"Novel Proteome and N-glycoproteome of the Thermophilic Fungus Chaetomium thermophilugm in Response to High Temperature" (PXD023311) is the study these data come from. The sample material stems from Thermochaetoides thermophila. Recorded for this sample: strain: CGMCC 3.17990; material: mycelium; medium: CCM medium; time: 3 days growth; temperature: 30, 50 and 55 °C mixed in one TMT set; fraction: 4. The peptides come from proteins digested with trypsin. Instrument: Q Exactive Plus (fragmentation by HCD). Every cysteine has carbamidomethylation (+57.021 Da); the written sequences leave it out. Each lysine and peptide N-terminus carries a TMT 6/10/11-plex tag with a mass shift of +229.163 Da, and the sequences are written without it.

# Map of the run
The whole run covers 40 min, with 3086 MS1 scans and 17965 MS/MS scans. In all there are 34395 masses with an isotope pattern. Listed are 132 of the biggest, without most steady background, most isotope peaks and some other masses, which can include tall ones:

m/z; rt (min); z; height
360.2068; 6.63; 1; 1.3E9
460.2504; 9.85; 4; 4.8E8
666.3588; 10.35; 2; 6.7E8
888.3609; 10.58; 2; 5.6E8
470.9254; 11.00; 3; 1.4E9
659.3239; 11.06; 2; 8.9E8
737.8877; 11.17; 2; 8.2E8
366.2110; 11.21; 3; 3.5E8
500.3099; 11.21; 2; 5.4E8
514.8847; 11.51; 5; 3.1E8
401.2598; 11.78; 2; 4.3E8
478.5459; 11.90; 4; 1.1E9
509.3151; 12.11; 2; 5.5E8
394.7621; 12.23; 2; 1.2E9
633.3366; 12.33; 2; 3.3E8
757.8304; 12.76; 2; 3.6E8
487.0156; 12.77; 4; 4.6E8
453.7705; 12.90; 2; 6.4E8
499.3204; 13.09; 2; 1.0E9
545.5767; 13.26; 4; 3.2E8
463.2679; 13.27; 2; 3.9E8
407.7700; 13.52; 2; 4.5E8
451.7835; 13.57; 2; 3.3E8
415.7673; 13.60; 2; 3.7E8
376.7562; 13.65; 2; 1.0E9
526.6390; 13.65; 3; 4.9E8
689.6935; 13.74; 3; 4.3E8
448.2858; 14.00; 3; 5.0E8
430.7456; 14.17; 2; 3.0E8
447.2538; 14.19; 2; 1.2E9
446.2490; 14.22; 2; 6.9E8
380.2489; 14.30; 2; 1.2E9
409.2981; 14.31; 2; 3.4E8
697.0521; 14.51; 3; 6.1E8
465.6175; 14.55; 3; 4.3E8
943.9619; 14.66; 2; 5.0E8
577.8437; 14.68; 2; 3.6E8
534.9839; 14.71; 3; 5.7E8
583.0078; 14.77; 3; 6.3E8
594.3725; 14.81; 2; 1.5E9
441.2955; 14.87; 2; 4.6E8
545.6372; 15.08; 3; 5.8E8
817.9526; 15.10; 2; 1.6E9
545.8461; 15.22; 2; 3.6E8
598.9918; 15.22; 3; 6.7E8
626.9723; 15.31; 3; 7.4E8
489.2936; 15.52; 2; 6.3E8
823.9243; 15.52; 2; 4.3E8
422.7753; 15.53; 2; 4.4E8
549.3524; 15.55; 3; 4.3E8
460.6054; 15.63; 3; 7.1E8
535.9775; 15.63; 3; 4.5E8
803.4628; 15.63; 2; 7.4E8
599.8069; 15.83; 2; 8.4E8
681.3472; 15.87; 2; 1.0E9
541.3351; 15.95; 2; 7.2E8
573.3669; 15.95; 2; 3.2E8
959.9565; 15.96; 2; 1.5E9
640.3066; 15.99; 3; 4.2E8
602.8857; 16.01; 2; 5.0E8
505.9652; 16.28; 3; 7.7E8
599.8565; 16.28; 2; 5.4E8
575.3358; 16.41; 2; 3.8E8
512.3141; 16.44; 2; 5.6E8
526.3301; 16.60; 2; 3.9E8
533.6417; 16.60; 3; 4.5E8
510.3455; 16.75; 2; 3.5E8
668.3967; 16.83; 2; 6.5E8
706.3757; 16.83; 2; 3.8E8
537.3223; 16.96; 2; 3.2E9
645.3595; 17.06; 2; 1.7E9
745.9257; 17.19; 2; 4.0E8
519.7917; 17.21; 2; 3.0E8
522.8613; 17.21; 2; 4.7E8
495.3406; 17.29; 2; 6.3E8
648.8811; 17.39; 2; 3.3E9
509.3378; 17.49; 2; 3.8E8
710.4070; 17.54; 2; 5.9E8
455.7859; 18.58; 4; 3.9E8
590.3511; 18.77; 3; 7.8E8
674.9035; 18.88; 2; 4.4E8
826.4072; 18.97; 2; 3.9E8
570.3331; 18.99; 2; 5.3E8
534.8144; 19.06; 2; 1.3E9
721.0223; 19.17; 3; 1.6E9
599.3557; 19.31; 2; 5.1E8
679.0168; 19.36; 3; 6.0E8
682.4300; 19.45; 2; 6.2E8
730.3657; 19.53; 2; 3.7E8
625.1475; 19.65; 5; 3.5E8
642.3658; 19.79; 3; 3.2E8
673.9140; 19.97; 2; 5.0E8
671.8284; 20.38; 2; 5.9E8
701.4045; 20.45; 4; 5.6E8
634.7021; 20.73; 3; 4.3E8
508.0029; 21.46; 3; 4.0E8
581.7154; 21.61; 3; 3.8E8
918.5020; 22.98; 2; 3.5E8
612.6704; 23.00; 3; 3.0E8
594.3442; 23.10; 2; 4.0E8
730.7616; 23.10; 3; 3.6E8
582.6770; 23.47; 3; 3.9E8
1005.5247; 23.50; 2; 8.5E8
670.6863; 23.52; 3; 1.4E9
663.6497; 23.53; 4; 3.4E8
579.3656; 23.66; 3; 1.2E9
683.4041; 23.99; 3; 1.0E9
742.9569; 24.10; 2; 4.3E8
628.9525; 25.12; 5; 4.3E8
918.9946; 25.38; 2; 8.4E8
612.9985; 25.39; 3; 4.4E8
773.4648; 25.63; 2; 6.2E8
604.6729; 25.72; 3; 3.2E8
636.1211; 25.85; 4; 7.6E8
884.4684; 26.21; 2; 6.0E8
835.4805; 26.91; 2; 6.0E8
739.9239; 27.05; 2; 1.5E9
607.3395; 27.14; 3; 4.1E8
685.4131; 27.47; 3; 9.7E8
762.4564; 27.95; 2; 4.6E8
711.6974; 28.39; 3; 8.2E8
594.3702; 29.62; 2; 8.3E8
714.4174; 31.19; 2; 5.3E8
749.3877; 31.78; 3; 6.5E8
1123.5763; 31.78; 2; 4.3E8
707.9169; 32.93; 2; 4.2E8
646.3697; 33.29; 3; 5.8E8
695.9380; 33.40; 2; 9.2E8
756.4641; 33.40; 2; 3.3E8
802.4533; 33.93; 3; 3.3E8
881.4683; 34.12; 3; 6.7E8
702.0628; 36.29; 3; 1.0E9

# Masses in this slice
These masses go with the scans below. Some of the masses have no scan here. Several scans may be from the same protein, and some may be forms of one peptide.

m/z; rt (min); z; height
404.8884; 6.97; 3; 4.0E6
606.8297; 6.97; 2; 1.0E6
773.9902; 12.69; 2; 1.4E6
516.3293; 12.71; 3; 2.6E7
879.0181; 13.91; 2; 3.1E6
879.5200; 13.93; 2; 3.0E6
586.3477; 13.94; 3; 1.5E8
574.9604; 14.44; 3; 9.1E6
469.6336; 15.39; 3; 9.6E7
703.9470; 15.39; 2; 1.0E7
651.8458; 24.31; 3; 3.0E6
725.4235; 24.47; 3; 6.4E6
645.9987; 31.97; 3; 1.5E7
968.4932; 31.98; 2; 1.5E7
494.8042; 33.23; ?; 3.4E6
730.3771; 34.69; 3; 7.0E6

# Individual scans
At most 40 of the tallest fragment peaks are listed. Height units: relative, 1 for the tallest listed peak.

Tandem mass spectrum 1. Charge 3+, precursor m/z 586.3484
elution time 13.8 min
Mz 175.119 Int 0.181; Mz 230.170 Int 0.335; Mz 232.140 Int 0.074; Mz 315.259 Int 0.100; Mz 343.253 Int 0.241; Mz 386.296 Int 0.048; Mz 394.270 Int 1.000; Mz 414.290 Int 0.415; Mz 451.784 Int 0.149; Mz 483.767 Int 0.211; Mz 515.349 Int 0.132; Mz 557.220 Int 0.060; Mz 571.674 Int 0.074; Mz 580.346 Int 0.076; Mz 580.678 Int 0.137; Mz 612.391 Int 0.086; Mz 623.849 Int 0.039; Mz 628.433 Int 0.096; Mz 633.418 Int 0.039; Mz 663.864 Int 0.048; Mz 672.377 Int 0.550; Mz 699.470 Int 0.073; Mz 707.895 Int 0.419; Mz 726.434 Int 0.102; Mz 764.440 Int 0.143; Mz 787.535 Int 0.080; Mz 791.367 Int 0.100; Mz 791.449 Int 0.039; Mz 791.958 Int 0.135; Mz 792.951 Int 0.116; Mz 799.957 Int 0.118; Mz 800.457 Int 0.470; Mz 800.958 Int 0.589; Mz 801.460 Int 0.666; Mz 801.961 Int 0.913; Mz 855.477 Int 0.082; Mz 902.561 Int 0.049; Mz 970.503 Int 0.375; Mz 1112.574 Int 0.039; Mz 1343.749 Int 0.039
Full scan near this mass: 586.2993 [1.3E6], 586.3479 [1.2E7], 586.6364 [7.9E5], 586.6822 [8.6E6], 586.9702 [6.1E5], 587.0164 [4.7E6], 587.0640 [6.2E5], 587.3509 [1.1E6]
Sequence: LAPTNEDAAIKR
Confidence in the match: 99%
Lower-ranked matches: none
Protein: Glycogen synthase kinase 3-like protein (CTHT_0061960, G0SE04, Chaetomium thermophilum)
Peak identities:
* 175.119 = y1
* 230.170 = whole tag
* 315.259 = a1
* 343.253 = b1
* 386.296 = a2
* 394.270 = y5²⁺
* 414.290 = b2
* 451.784 = y6²⁺
* 515.349 = y2-NH3
* 557.220 = PTNED internal
* 580.346 = precursor-H2O³⁺
* 580.678 = precursor-NH3³⁺
* 612.391 = b4
* 623.849 = y9²⁺
* 628.433 = y3-NH3
* 663.864 = y10-NH3²⁺
* 672.377 = y10²⁺
* 699.470 = y4-NH3
* 707.895 = y11²⁺
* 726.434 = b5
* 787.535 = y5
* 791.958 = b11²⁺
* 855.477 = b6
* 902.561 = y6
* 970.503 = b7
* 1112.574 = b9
* 1343.749 = y10

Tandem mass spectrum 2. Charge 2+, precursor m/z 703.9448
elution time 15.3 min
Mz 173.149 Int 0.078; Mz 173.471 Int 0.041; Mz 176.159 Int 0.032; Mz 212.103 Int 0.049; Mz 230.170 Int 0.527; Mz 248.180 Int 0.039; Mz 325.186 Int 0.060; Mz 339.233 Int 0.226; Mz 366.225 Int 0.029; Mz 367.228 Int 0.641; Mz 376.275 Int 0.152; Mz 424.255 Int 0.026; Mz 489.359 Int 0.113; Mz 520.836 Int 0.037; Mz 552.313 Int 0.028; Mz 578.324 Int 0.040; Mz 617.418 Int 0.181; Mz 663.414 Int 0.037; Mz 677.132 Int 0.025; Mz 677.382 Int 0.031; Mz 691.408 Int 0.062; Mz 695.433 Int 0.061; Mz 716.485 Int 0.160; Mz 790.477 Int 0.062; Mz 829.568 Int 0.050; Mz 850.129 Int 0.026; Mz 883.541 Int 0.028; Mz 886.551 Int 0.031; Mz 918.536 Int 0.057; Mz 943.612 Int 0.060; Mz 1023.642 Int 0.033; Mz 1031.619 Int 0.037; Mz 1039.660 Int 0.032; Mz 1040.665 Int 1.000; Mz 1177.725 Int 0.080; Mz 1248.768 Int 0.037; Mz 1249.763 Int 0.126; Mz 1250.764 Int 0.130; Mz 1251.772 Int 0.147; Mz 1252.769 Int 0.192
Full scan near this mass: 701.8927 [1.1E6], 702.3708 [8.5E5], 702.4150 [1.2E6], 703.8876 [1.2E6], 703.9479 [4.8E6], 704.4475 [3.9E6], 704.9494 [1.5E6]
Sequence: HPNIVQLK
Confidence in the match: 99%
Lower-ranked matches: none
Protein: Glycogen synthase kinase 3-like protein (CTHT_0061960, G0SE04, Chaetomium thermophilum)
Peak identities:
* 212.103 = PN internal
* 230.170 = whole tag
* 325.186 = PNI internal
* 339.233 = a1
* 367.228 = b1
* 376.275 = y1
* 424.255 = PNIV internal
* 489.359 = y2
* 520.836 = y7²⁺
* 552.313 = PNIVQ internal
* 578.324 = b3
* 617.418 = y3
* 663.414 = a4
* 691.408 = b4
* 695.433 = precursor-NH3²⁺
* 716.485 = y4
* 790.477 = b5
* 829.568 = y5
* 918.536 = b6
* 943.612 = y6
* 1023.642 = y7-NH3
* 1031.619 = b7
* 1040.665 = y7

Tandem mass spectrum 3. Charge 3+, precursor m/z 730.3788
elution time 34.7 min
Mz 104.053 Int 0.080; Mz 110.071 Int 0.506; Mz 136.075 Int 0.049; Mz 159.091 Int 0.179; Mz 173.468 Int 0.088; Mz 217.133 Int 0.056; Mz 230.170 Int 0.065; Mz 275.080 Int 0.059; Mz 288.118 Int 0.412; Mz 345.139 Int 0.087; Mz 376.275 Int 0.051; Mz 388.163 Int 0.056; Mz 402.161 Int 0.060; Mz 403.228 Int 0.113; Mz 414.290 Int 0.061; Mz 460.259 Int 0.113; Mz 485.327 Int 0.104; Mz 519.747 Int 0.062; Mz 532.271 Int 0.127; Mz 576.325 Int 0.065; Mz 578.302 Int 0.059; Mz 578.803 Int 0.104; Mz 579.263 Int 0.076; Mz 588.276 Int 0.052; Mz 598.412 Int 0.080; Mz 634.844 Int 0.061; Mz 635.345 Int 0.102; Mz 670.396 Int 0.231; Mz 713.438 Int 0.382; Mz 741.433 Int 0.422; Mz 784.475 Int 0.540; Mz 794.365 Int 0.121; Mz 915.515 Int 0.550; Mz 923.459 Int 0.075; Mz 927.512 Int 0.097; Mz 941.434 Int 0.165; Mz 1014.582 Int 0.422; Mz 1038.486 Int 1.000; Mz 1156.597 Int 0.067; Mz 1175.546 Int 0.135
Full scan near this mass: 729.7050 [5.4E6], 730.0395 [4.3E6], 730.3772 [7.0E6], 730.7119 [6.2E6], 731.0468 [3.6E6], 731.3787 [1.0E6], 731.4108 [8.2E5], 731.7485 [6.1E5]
Sequence: LAAIDAMVHPFFDELRD
Confidence in the match: 99%
Lower-ranked matches: none
Protein: Glycogen synthase kinase 3-like protein (CTHT_0061960, G0SE04, Chaetomium thermophilum)
Peak identities:
* 104.053 = M immonium
* 110.071 = H immonium
* 230.170 = whole tag
* 403.228 = y3
* 414.290 = b2
* 485.327 = b3
* 519.747 = y8²⁺
* 532.271 = y4
* 576.325 = b9²⁺
* 588.276 = y9²⁺
* 598.412 = b4
* 713.438 = b5
* 784.475 = b6
* 794.365 = y6
* 915.515 = b7
* 941.434 = y7
* 1014.582 = b8
* 1038.486 = y8
* 1175.546 = y9

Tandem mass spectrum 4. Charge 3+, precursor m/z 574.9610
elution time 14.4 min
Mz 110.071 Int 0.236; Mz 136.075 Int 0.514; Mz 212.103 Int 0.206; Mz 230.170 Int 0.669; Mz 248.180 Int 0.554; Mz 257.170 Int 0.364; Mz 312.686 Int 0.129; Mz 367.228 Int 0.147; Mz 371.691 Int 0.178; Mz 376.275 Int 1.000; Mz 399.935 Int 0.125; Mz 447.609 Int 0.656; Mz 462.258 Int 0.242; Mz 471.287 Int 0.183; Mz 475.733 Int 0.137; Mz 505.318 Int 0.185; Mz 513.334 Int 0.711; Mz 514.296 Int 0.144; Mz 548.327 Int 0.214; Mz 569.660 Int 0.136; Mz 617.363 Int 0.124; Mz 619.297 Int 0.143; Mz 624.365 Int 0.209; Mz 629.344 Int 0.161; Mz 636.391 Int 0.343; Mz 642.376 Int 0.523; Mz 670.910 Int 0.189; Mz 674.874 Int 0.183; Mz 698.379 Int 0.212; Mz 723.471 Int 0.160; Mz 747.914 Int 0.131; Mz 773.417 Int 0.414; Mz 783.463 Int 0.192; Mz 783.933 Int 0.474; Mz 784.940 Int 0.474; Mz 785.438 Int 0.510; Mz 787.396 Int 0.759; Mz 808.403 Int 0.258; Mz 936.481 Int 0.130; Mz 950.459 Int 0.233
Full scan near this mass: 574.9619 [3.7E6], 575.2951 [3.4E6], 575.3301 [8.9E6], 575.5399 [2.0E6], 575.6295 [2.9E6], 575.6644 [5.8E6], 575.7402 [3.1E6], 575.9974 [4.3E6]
Sequence: TMNPNYMEHK
Confidence in the match: 99%
Lower-ranked matches: none
Protein: Glycogen synthase kinase 3-like protein (CTHT_0061960, G0SE04, Chaetomium thermophilum)
Peak identities:
* 110.071 = H immonium
* 136.075 = Y immonium
* 212.103 = NP internal
* 230.170 = whole tag
* 257.170 = y2²⁺
* 312.686 = y3-H2O²⁺
* 376.275 = y1
* 462.258 = b2
* 513.334 = y2
* 624.365 = y3-H2O
* 642.376 = y3
* 773.417 = y4
* 787.396 = b5
* 936.481 = y5
* 950.459 = b6

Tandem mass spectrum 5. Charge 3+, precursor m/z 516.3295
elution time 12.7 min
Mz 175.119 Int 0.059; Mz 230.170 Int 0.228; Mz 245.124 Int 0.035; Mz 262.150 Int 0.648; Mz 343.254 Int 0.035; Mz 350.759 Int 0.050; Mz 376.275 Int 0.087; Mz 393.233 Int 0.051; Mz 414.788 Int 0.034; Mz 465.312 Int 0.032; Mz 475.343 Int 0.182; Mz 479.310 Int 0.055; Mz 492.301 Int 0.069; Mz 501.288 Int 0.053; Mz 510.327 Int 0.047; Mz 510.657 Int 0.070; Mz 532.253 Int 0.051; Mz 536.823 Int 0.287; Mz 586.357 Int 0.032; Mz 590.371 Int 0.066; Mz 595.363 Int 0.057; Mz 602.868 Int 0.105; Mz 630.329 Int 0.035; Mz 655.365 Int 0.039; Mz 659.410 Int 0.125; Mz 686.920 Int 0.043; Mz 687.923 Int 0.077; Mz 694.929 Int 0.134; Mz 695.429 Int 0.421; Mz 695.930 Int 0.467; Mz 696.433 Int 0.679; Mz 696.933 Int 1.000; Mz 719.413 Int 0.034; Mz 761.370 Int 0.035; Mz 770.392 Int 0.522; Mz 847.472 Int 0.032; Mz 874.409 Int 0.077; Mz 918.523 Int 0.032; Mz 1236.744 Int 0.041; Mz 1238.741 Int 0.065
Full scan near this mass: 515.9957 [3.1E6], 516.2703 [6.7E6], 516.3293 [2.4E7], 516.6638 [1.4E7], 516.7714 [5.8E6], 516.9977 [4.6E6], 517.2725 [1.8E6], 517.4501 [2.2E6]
Sequence: LKQEDVK
Confidence in the match: 99%
Lower-ranked matches: none
Protein: Uncharacterized protein (CTHT_0007400, G0RYP3, Chaetomium thermophilum)
Peak identities:
* 230.170 = whole tag
* 343.254 = b1
* 350.759 = b2²⁺
* 376.275 = y1
* 414.788 = b3²⁺
* 475.343 = y2
* 479.310 = b4²⁺
* 510.327 = precursor-H2O³⁺
* 510.657 = precursor-NH3³⁺
* 536.823 = b5²⁺
* 586.357 = b6²⁺
* 590.371 = y3
* 602.868 = y6²⁺
* 719.413 = y4
* 847.472 = y5

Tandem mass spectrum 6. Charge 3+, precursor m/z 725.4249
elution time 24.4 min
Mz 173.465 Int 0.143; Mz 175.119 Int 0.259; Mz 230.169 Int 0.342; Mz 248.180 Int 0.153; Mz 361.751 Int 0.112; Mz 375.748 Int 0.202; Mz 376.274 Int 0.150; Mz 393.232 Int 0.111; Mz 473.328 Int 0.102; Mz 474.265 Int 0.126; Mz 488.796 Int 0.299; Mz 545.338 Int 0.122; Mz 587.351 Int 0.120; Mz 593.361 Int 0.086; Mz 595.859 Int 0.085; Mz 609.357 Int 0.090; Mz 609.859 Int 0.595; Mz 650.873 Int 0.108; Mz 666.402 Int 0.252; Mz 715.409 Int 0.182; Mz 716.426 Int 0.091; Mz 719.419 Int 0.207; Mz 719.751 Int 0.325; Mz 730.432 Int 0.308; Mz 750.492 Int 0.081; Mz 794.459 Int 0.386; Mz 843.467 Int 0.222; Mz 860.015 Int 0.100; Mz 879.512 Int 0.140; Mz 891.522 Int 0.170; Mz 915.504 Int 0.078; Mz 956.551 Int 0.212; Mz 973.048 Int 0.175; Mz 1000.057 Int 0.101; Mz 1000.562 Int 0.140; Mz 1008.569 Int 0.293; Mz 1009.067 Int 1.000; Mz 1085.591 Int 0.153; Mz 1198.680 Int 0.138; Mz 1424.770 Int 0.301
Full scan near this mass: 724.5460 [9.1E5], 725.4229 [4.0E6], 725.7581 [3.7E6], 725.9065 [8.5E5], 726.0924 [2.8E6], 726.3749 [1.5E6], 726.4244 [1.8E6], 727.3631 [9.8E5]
Sequence: YKPEIEIQQIGLER
Confidence in the match: 99%
Lower-ranked matches: none
Protein: Uncharacterized protein (CTHT_0007400, G0RYP3, Chaetomium thermophilum)
Peak identities:
* 175.119 = y1
* 230.169 = whole tag
* 375.748 = b2²⁺
* 393.232 = b1
* 474.265 = y4
* 488.796 = b4²⁺
* 545.338 = b5²⁺
* 587.351 = y5
* 609.859 = b6²⁺
* 666.402 = b7²⁺
* 715.409 = y6
* 719.419 = precursor-H2O³⁺
* 719.751 = precursor-NH3³⁺
* 730.432 = b8²⁺
* 750.492 = b2
* 794.459 = b9²⁺
* 843.467 = y7
* 879.512 = b11²⁺
* 891.522 = y13²⁺
* 956.551 = y8
* 1085.591 = y9
* 1198.680 = y10
* 1424.770 = y12

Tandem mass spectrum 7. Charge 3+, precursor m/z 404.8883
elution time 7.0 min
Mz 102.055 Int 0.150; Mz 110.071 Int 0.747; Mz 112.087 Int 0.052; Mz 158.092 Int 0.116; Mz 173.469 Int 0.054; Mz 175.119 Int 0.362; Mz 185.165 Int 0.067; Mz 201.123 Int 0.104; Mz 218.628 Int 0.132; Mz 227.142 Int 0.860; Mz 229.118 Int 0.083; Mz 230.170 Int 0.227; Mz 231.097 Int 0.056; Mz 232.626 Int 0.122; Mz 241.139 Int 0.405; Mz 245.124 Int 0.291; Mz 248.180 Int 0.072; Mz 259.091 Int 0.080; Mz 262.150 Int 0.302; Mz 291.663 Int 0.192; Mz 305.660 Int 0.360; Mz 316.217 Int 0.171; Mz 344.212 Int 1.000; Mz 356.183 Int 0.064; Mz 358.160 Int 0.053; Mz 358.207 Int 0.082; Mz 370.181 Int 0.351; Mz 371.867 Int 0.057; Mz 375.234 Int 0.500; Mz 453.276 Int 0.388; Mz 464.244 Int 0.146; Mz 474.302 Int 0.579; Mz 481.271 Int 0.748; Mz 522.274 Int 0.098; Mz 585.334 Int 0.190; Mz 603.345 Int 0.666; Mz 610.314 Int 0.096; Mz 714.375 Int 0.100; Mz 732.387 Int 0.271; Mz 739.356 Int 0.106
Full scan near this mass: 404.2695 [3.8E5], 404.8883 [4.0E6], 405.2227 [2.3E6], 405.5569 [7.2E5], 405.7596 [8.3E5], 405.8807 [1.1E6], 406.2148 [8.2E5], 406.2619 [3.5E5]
Sequence: NHEEVISR
Confidence in the match: 99%
Lower-ranked matches: none
Protein: Uncharacterized protein (CTHT_0007400, G0RYP3, Chaetomium thermophilum)
Peak identities:
* 102.055 = E immonium
* 110.071 = H immonium
* 112.087 = R-NH3 immonium
* 158.092 = y1-NH3
* 175.119 = y1
* 201.123 = IS internal
* 229.118 = EV internal
* 230.170 = whole tag
* 231.097 = EE-CO internal
* 232.626 = b2-NH3²⁺
* 241.139 = b2²⁺
* 245.124 = y2-NH3
* 259.091 = EE internal
* 262.150 = y2
* 305.660 = b3²⁺
* 316.217 = a1
* 344.212 = b1
* 358.160 = EEV internal
* 358.207 = y3-NH3
* 370.181 = b4²⁺
* 375.234 = y3
* 453.276 = a2
* 464.244 = b2-NH3
* 474.302 = y4
* 481.271 = b2
* 585.334 = y5-H2O
* 603.345 = y5
* 610.314 = b3
* 714.375 = y6-H2O
* 732.387 = y6
* 739.356 = b4

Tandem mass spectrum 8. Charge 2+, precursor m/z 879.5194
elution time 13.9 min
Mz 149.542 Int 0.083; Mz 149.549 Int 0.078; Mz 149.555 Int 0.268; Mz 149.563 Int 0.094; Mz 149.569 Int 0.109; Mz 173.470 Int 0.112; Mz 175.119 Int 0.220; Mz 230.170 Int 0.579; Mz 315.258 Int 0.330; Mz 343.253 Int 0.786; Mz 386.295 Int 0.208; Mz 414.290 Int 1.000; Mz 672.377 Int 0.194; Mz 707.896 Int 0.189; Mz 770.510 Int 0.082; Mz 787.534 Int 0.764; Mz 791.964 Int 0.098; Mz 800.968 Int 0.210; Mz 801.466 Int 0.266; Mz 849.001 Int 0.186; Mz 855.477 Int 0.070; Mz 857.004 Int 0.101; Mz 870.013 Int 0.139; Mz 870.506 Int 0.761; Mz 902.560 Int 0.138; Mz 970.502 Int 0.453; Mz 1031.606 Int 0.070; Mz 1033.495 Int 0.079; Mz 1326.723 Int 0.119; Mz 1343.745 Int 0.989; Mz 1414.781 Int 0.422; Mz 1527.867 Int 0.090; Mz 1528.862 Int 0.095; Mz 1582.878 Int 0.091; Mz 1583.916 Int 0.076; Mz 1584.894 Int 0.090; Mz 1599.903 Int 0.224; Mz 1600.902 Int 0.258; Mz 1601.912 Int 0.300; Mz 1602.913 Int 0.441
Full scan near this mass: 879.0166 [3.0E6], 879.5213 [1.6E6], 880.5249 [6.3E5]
Sequence: LAPTNEDAAIKR at M+1
Confidence in the match: 99%
Lower-ranked matches: none
Protein: Glycogen synthase kinase 3-like protein (CTHT_0061960, G0SE04, Chaetomium thermophilum)
Peak identities:
* 175.119 = y1
* 230.170 = whole tag
* 315.258 = a1
* 343.253 = b1
* 386.295 = a2
* 414.290 = b2
* 672.377 = y10²⁺
* 707.896 = y11²⁺
* 770.510 = y5-NH3
* 787.534 = y5
* 791.964 = b11²⁺
* 855.477 = b6
* 870.013 = precursor-H2O²⁺
* 870.506 = precursor-NH3²⁺
* 902.560 = y6
* 970.502 = b7
* 1031.606 = y7
* 1326.723 = y10-NH3
* 1343.745 = y10
* 1414.781 = y11

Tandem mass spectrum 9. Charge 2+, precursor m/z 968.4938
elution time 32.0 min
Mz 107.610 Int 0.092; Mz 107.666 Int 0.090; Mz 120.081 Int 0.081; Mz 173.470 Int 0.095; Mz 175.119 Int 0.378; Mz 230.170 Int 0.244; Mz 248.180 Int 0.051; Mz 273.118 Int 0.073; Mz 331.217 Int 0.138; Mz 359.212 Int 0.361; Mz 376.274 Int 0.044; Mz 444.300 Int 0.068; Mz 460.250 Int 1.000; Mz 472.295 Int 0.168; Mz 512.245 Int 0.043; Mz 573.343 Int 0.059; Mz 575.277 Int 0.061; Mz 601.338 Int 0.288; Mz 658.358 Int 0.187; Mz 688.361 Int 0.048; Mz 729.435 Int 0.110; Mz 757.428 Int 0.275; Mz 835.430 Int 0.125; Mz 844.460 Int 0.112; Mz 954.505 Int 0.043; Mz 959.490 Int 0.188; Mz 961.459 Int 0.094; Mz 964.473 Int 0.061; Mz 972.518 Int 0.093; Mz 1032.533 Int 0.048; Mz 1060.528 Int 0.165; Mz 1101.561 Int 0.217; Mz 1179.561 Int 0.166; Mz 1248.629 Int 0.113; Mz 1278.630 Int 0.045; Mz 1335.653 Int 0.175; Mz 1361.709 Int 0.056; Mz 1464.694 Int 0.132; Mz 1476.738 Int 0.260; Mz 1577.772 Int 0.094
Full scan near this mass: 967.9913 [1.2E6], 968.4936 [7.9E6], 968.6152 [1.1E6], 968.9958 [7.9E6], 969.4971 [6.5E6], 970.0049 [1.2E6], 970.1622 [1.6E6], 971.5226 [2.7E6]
Sequence: EIEGVSQEFLDGLDR
Confidence in the match: 99%
Lower-ranked matches: none
Protein: Ring finger-like protein (CTHT_0041320, G0SA81, Chaetomium thermophilum)
Peak identities:
* 120.081 = F immonium
* 175.119 = y1
* 230.170 = whole tag
* 273.118 = y2-NH3
* 331.217 = a1
* 359.212 = b1
* 444.300 = a2
* 460.250 = y4
* 472.295 = b2
* 573.343 = a3
* 575.277 = y5
* 601.338 = b3
* 658.358 = b4
* 688.361 = y6
* 729.435 = a5
* 757.428 = b5
* 835.430 = y7
* 844.460 = b6
* 954.505 = b7-H2O
* 959.490 = precursor-H2O²⁺
* 964.473 = y8
* 972.518 = b7
* 1101.561 = b8
* 1179.561 = y10
* 1248.629 = b9
* 1278.630 = y11
* 1335.653 = y12
* 1361.709 = b10
* 1464.694 = y13
* 1476.738 = b11
* 1577.772 = y14

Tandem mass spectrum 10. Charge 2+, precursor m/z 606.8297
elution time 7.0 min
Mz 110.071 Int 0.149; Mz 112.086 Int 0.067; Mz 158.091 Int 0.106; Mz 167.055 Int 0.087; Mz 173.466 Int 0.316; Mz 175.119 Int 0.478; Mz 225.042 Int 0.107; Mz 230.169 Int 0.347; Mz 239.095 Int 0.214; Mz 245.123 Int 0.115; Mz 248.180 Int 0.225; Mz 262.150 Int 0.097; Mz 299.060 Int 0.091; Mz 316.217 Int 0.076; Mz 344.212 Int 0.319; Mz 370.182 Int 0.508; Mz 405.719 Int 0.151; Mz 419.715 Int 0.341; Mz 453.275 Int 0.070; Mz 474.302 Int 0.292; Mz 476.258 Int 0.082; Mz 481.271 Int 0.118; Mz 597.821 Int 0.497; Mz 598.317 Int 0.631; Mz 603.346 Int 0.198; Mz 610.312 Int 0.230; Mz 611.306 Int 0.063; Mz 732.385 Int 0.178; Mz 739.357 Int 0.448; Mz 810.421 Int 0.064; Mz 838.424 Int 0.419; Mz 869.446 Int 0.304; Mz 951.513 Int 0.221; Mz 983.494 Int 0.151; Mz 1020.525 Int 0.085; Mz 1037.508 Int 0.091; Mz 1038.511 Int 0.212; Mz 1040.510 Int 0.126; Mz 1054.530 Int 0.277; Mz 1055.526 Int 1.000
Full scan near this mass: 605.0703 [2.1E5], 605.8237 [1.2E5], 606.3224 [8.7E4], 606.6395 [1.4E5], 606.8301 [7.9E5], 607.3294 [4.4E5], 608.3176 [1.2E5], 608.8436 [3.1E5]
Same neutral mass as scan 7, at another charge and at about the same time. The peaks in common include scan 7's b3, b4, b4²⁺, y1, y2, y4, y5 and y6.
Sequence: NHEEVISR
Confidence in the match: 99%
Lower-ranked matches: none
Protein: Uncharacterized protein (CTHT_0007400, G0RYP3, Chaetomium thermophilum)
Peak identities:
* 110.071 = H immonium
* 112.086 = R-NH3 immonium
* 158.091 = y1-NH3
* 175.119 = y1
* 230.169 = whole tag
* 245.123 = y2-NH3
* 262.150 = y2
* 316.217 = a1
* 344.212 = b1
* 370.182 = b4²⁺
* 419.715 = b5²⁺
* 453.275 = a2
* 474.302 = y4
* 476.258 = b6²⁺
* 481.271 = b2
* 597.821 = precursor-H2O²⁺
* 598.317 = precursor-NH3²⁺
* 603.346 = y5
* 610.312 = b3
* 732.385 = y6
* 739.357 = b4
* 838.424 = b5
* 869.446 = y7
* 951.513 = b6
* 1020.525 = b7-H2O

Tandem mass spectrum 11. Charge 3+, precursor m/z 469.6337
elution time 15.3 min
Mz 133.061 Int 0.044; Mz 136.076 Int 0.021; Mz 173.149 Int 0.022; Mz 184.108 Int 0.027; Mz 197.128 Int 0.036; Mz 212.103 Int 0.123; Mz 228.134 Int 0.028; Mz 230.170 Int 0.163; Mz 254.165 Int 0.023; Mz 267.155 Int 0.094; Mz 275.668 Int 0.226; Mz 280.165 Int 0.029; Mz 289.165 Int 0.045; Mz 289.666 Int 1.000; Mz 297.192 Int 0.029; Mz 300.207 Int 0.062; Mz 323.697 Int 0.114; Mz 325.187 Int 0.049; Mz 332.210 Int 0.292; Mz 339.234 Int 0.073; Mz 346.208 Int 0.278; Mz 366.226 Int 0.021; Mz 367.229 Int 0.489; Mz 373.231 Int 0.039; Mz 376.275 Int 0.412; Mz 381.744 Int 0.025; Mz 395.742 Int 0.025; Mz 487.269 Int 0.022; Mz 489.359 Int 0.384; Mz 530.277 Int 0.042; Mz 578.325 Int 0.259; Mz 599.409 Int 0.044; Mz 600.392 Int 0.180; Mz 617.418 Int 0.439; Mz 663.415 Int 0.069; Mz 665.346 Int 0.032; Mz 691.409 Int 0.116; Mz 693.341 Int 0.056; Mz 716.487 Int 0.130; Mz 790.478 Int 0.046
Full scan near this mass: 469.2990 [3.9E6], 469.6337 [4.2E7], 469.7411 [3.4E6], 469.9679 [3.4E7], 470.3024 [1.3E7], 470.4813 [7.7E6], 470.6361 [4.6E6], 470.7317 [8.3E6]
The same neutral mass as scan 2, at another charge and at about the same time. The peaks in common include scan 2's b1, b3, b4, b5, y1, y2, y3 and y4.
Sequence: HPNIVQLK
Confidence in the match: 99%
Lower-ranked matches: none
Protein: Glycogen synthase kinase 3-like protein (CTHT_0061960, G0SE04, Chaetomium thermophilum)
Peak identities:
* 184.108 = PN-CO internal
* 212.103 = PN internal
* 228.134 = NI internal
* 230.170 = whole tag
* 289.666 = b3²⁺
* 325.187 = PNI internal
* 339.234 = a1
* 346.208 = b4²⁺
* 367.229 = b1
* 376.275 = y1
* 395.742 = b5²⁺
* 489.359 = y2
* 578.325 = b3
* 599.409 = y3-H2O
* 600.392 = y3-NH3
* 617.418 = y3
* 663.415 = a4
* 691.409 = b4
* 716.487 = y4
* 790.478 = b5

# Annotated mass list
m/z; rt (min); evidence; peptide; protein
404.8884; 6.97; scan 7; NHEEVISR; Uncharacterized protein (G0RYP3)
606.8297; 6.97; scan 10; NHEEVISR; Uncharacterized protein (G0RYP3)
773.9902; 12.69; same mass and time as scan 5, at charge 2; LKQEDVK; Uncharacterized protein (G0RYP3)
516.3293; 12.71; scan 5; LKQEDVK; Uncharacterized protein (G0RYP3)
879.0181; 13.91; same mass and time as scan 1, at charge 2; LAPTNEDAAIKR; Glycogen synthase kinase 3-like protein (G0SE04)
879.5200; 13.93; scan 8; LAPTNEDAAIKR at M+1; Glycogen synthase kinase 3-like protein (G0SE04)
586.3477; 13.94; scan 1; LAPTNEDAAIKR; Glycogen synthase kinase 3-like protein (G0SE04)
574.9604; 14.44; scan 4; TMNPNYMEHK; Glycogen synthase kinase 3-like protein (G0SE04)
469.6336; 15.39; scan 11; HPNIVQLK; Glycogen synthase kinase 3-like protein (G0SE04)
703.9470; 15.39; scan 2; HPNIVQLK; Glycogen synthase kinase 3-like protein (G0SE04)
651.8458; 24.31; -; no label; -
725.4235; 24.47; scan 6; YKPEIEIQQIGLER; Uncharacterized protein (G0RYP3)
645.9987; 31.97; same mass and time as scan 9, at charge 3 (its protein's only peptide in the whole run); EIEGVSQEFLDGLDR; Ring finger-like protein (G0SA81) (rests on one peptide)
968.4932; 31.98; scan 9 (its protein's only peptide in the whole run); EIEGVSQEFLDGLDR; Ring finger-like protein (G0SA81) (rests on one peptide)
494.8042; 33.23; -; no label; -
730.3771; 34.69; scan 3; LAAIDAMVHPFFDELRD; Glycogen synthase kinase 3-like protein (G0SE04)

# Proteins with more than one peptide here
- Scans 1, 2, 3, 4, 8 and 11: 4 peptides of Glycogen synthase kinase 3-like protein (CTHT_0061960, G0SE04, Chaetomium thermophilum). These scans cover residues 54-65, 85-92, 262-271 and 307-323 of its 394 residues.
- Scans 5, 6, 7 and 10: 3 peptides of Uncharacterized protein (CTHT_0007400, G0RYP3, Chaetomium thermophilum). These scans cover residues 701-714, 1126-1133 and 1353-1359 of its 2563 residues.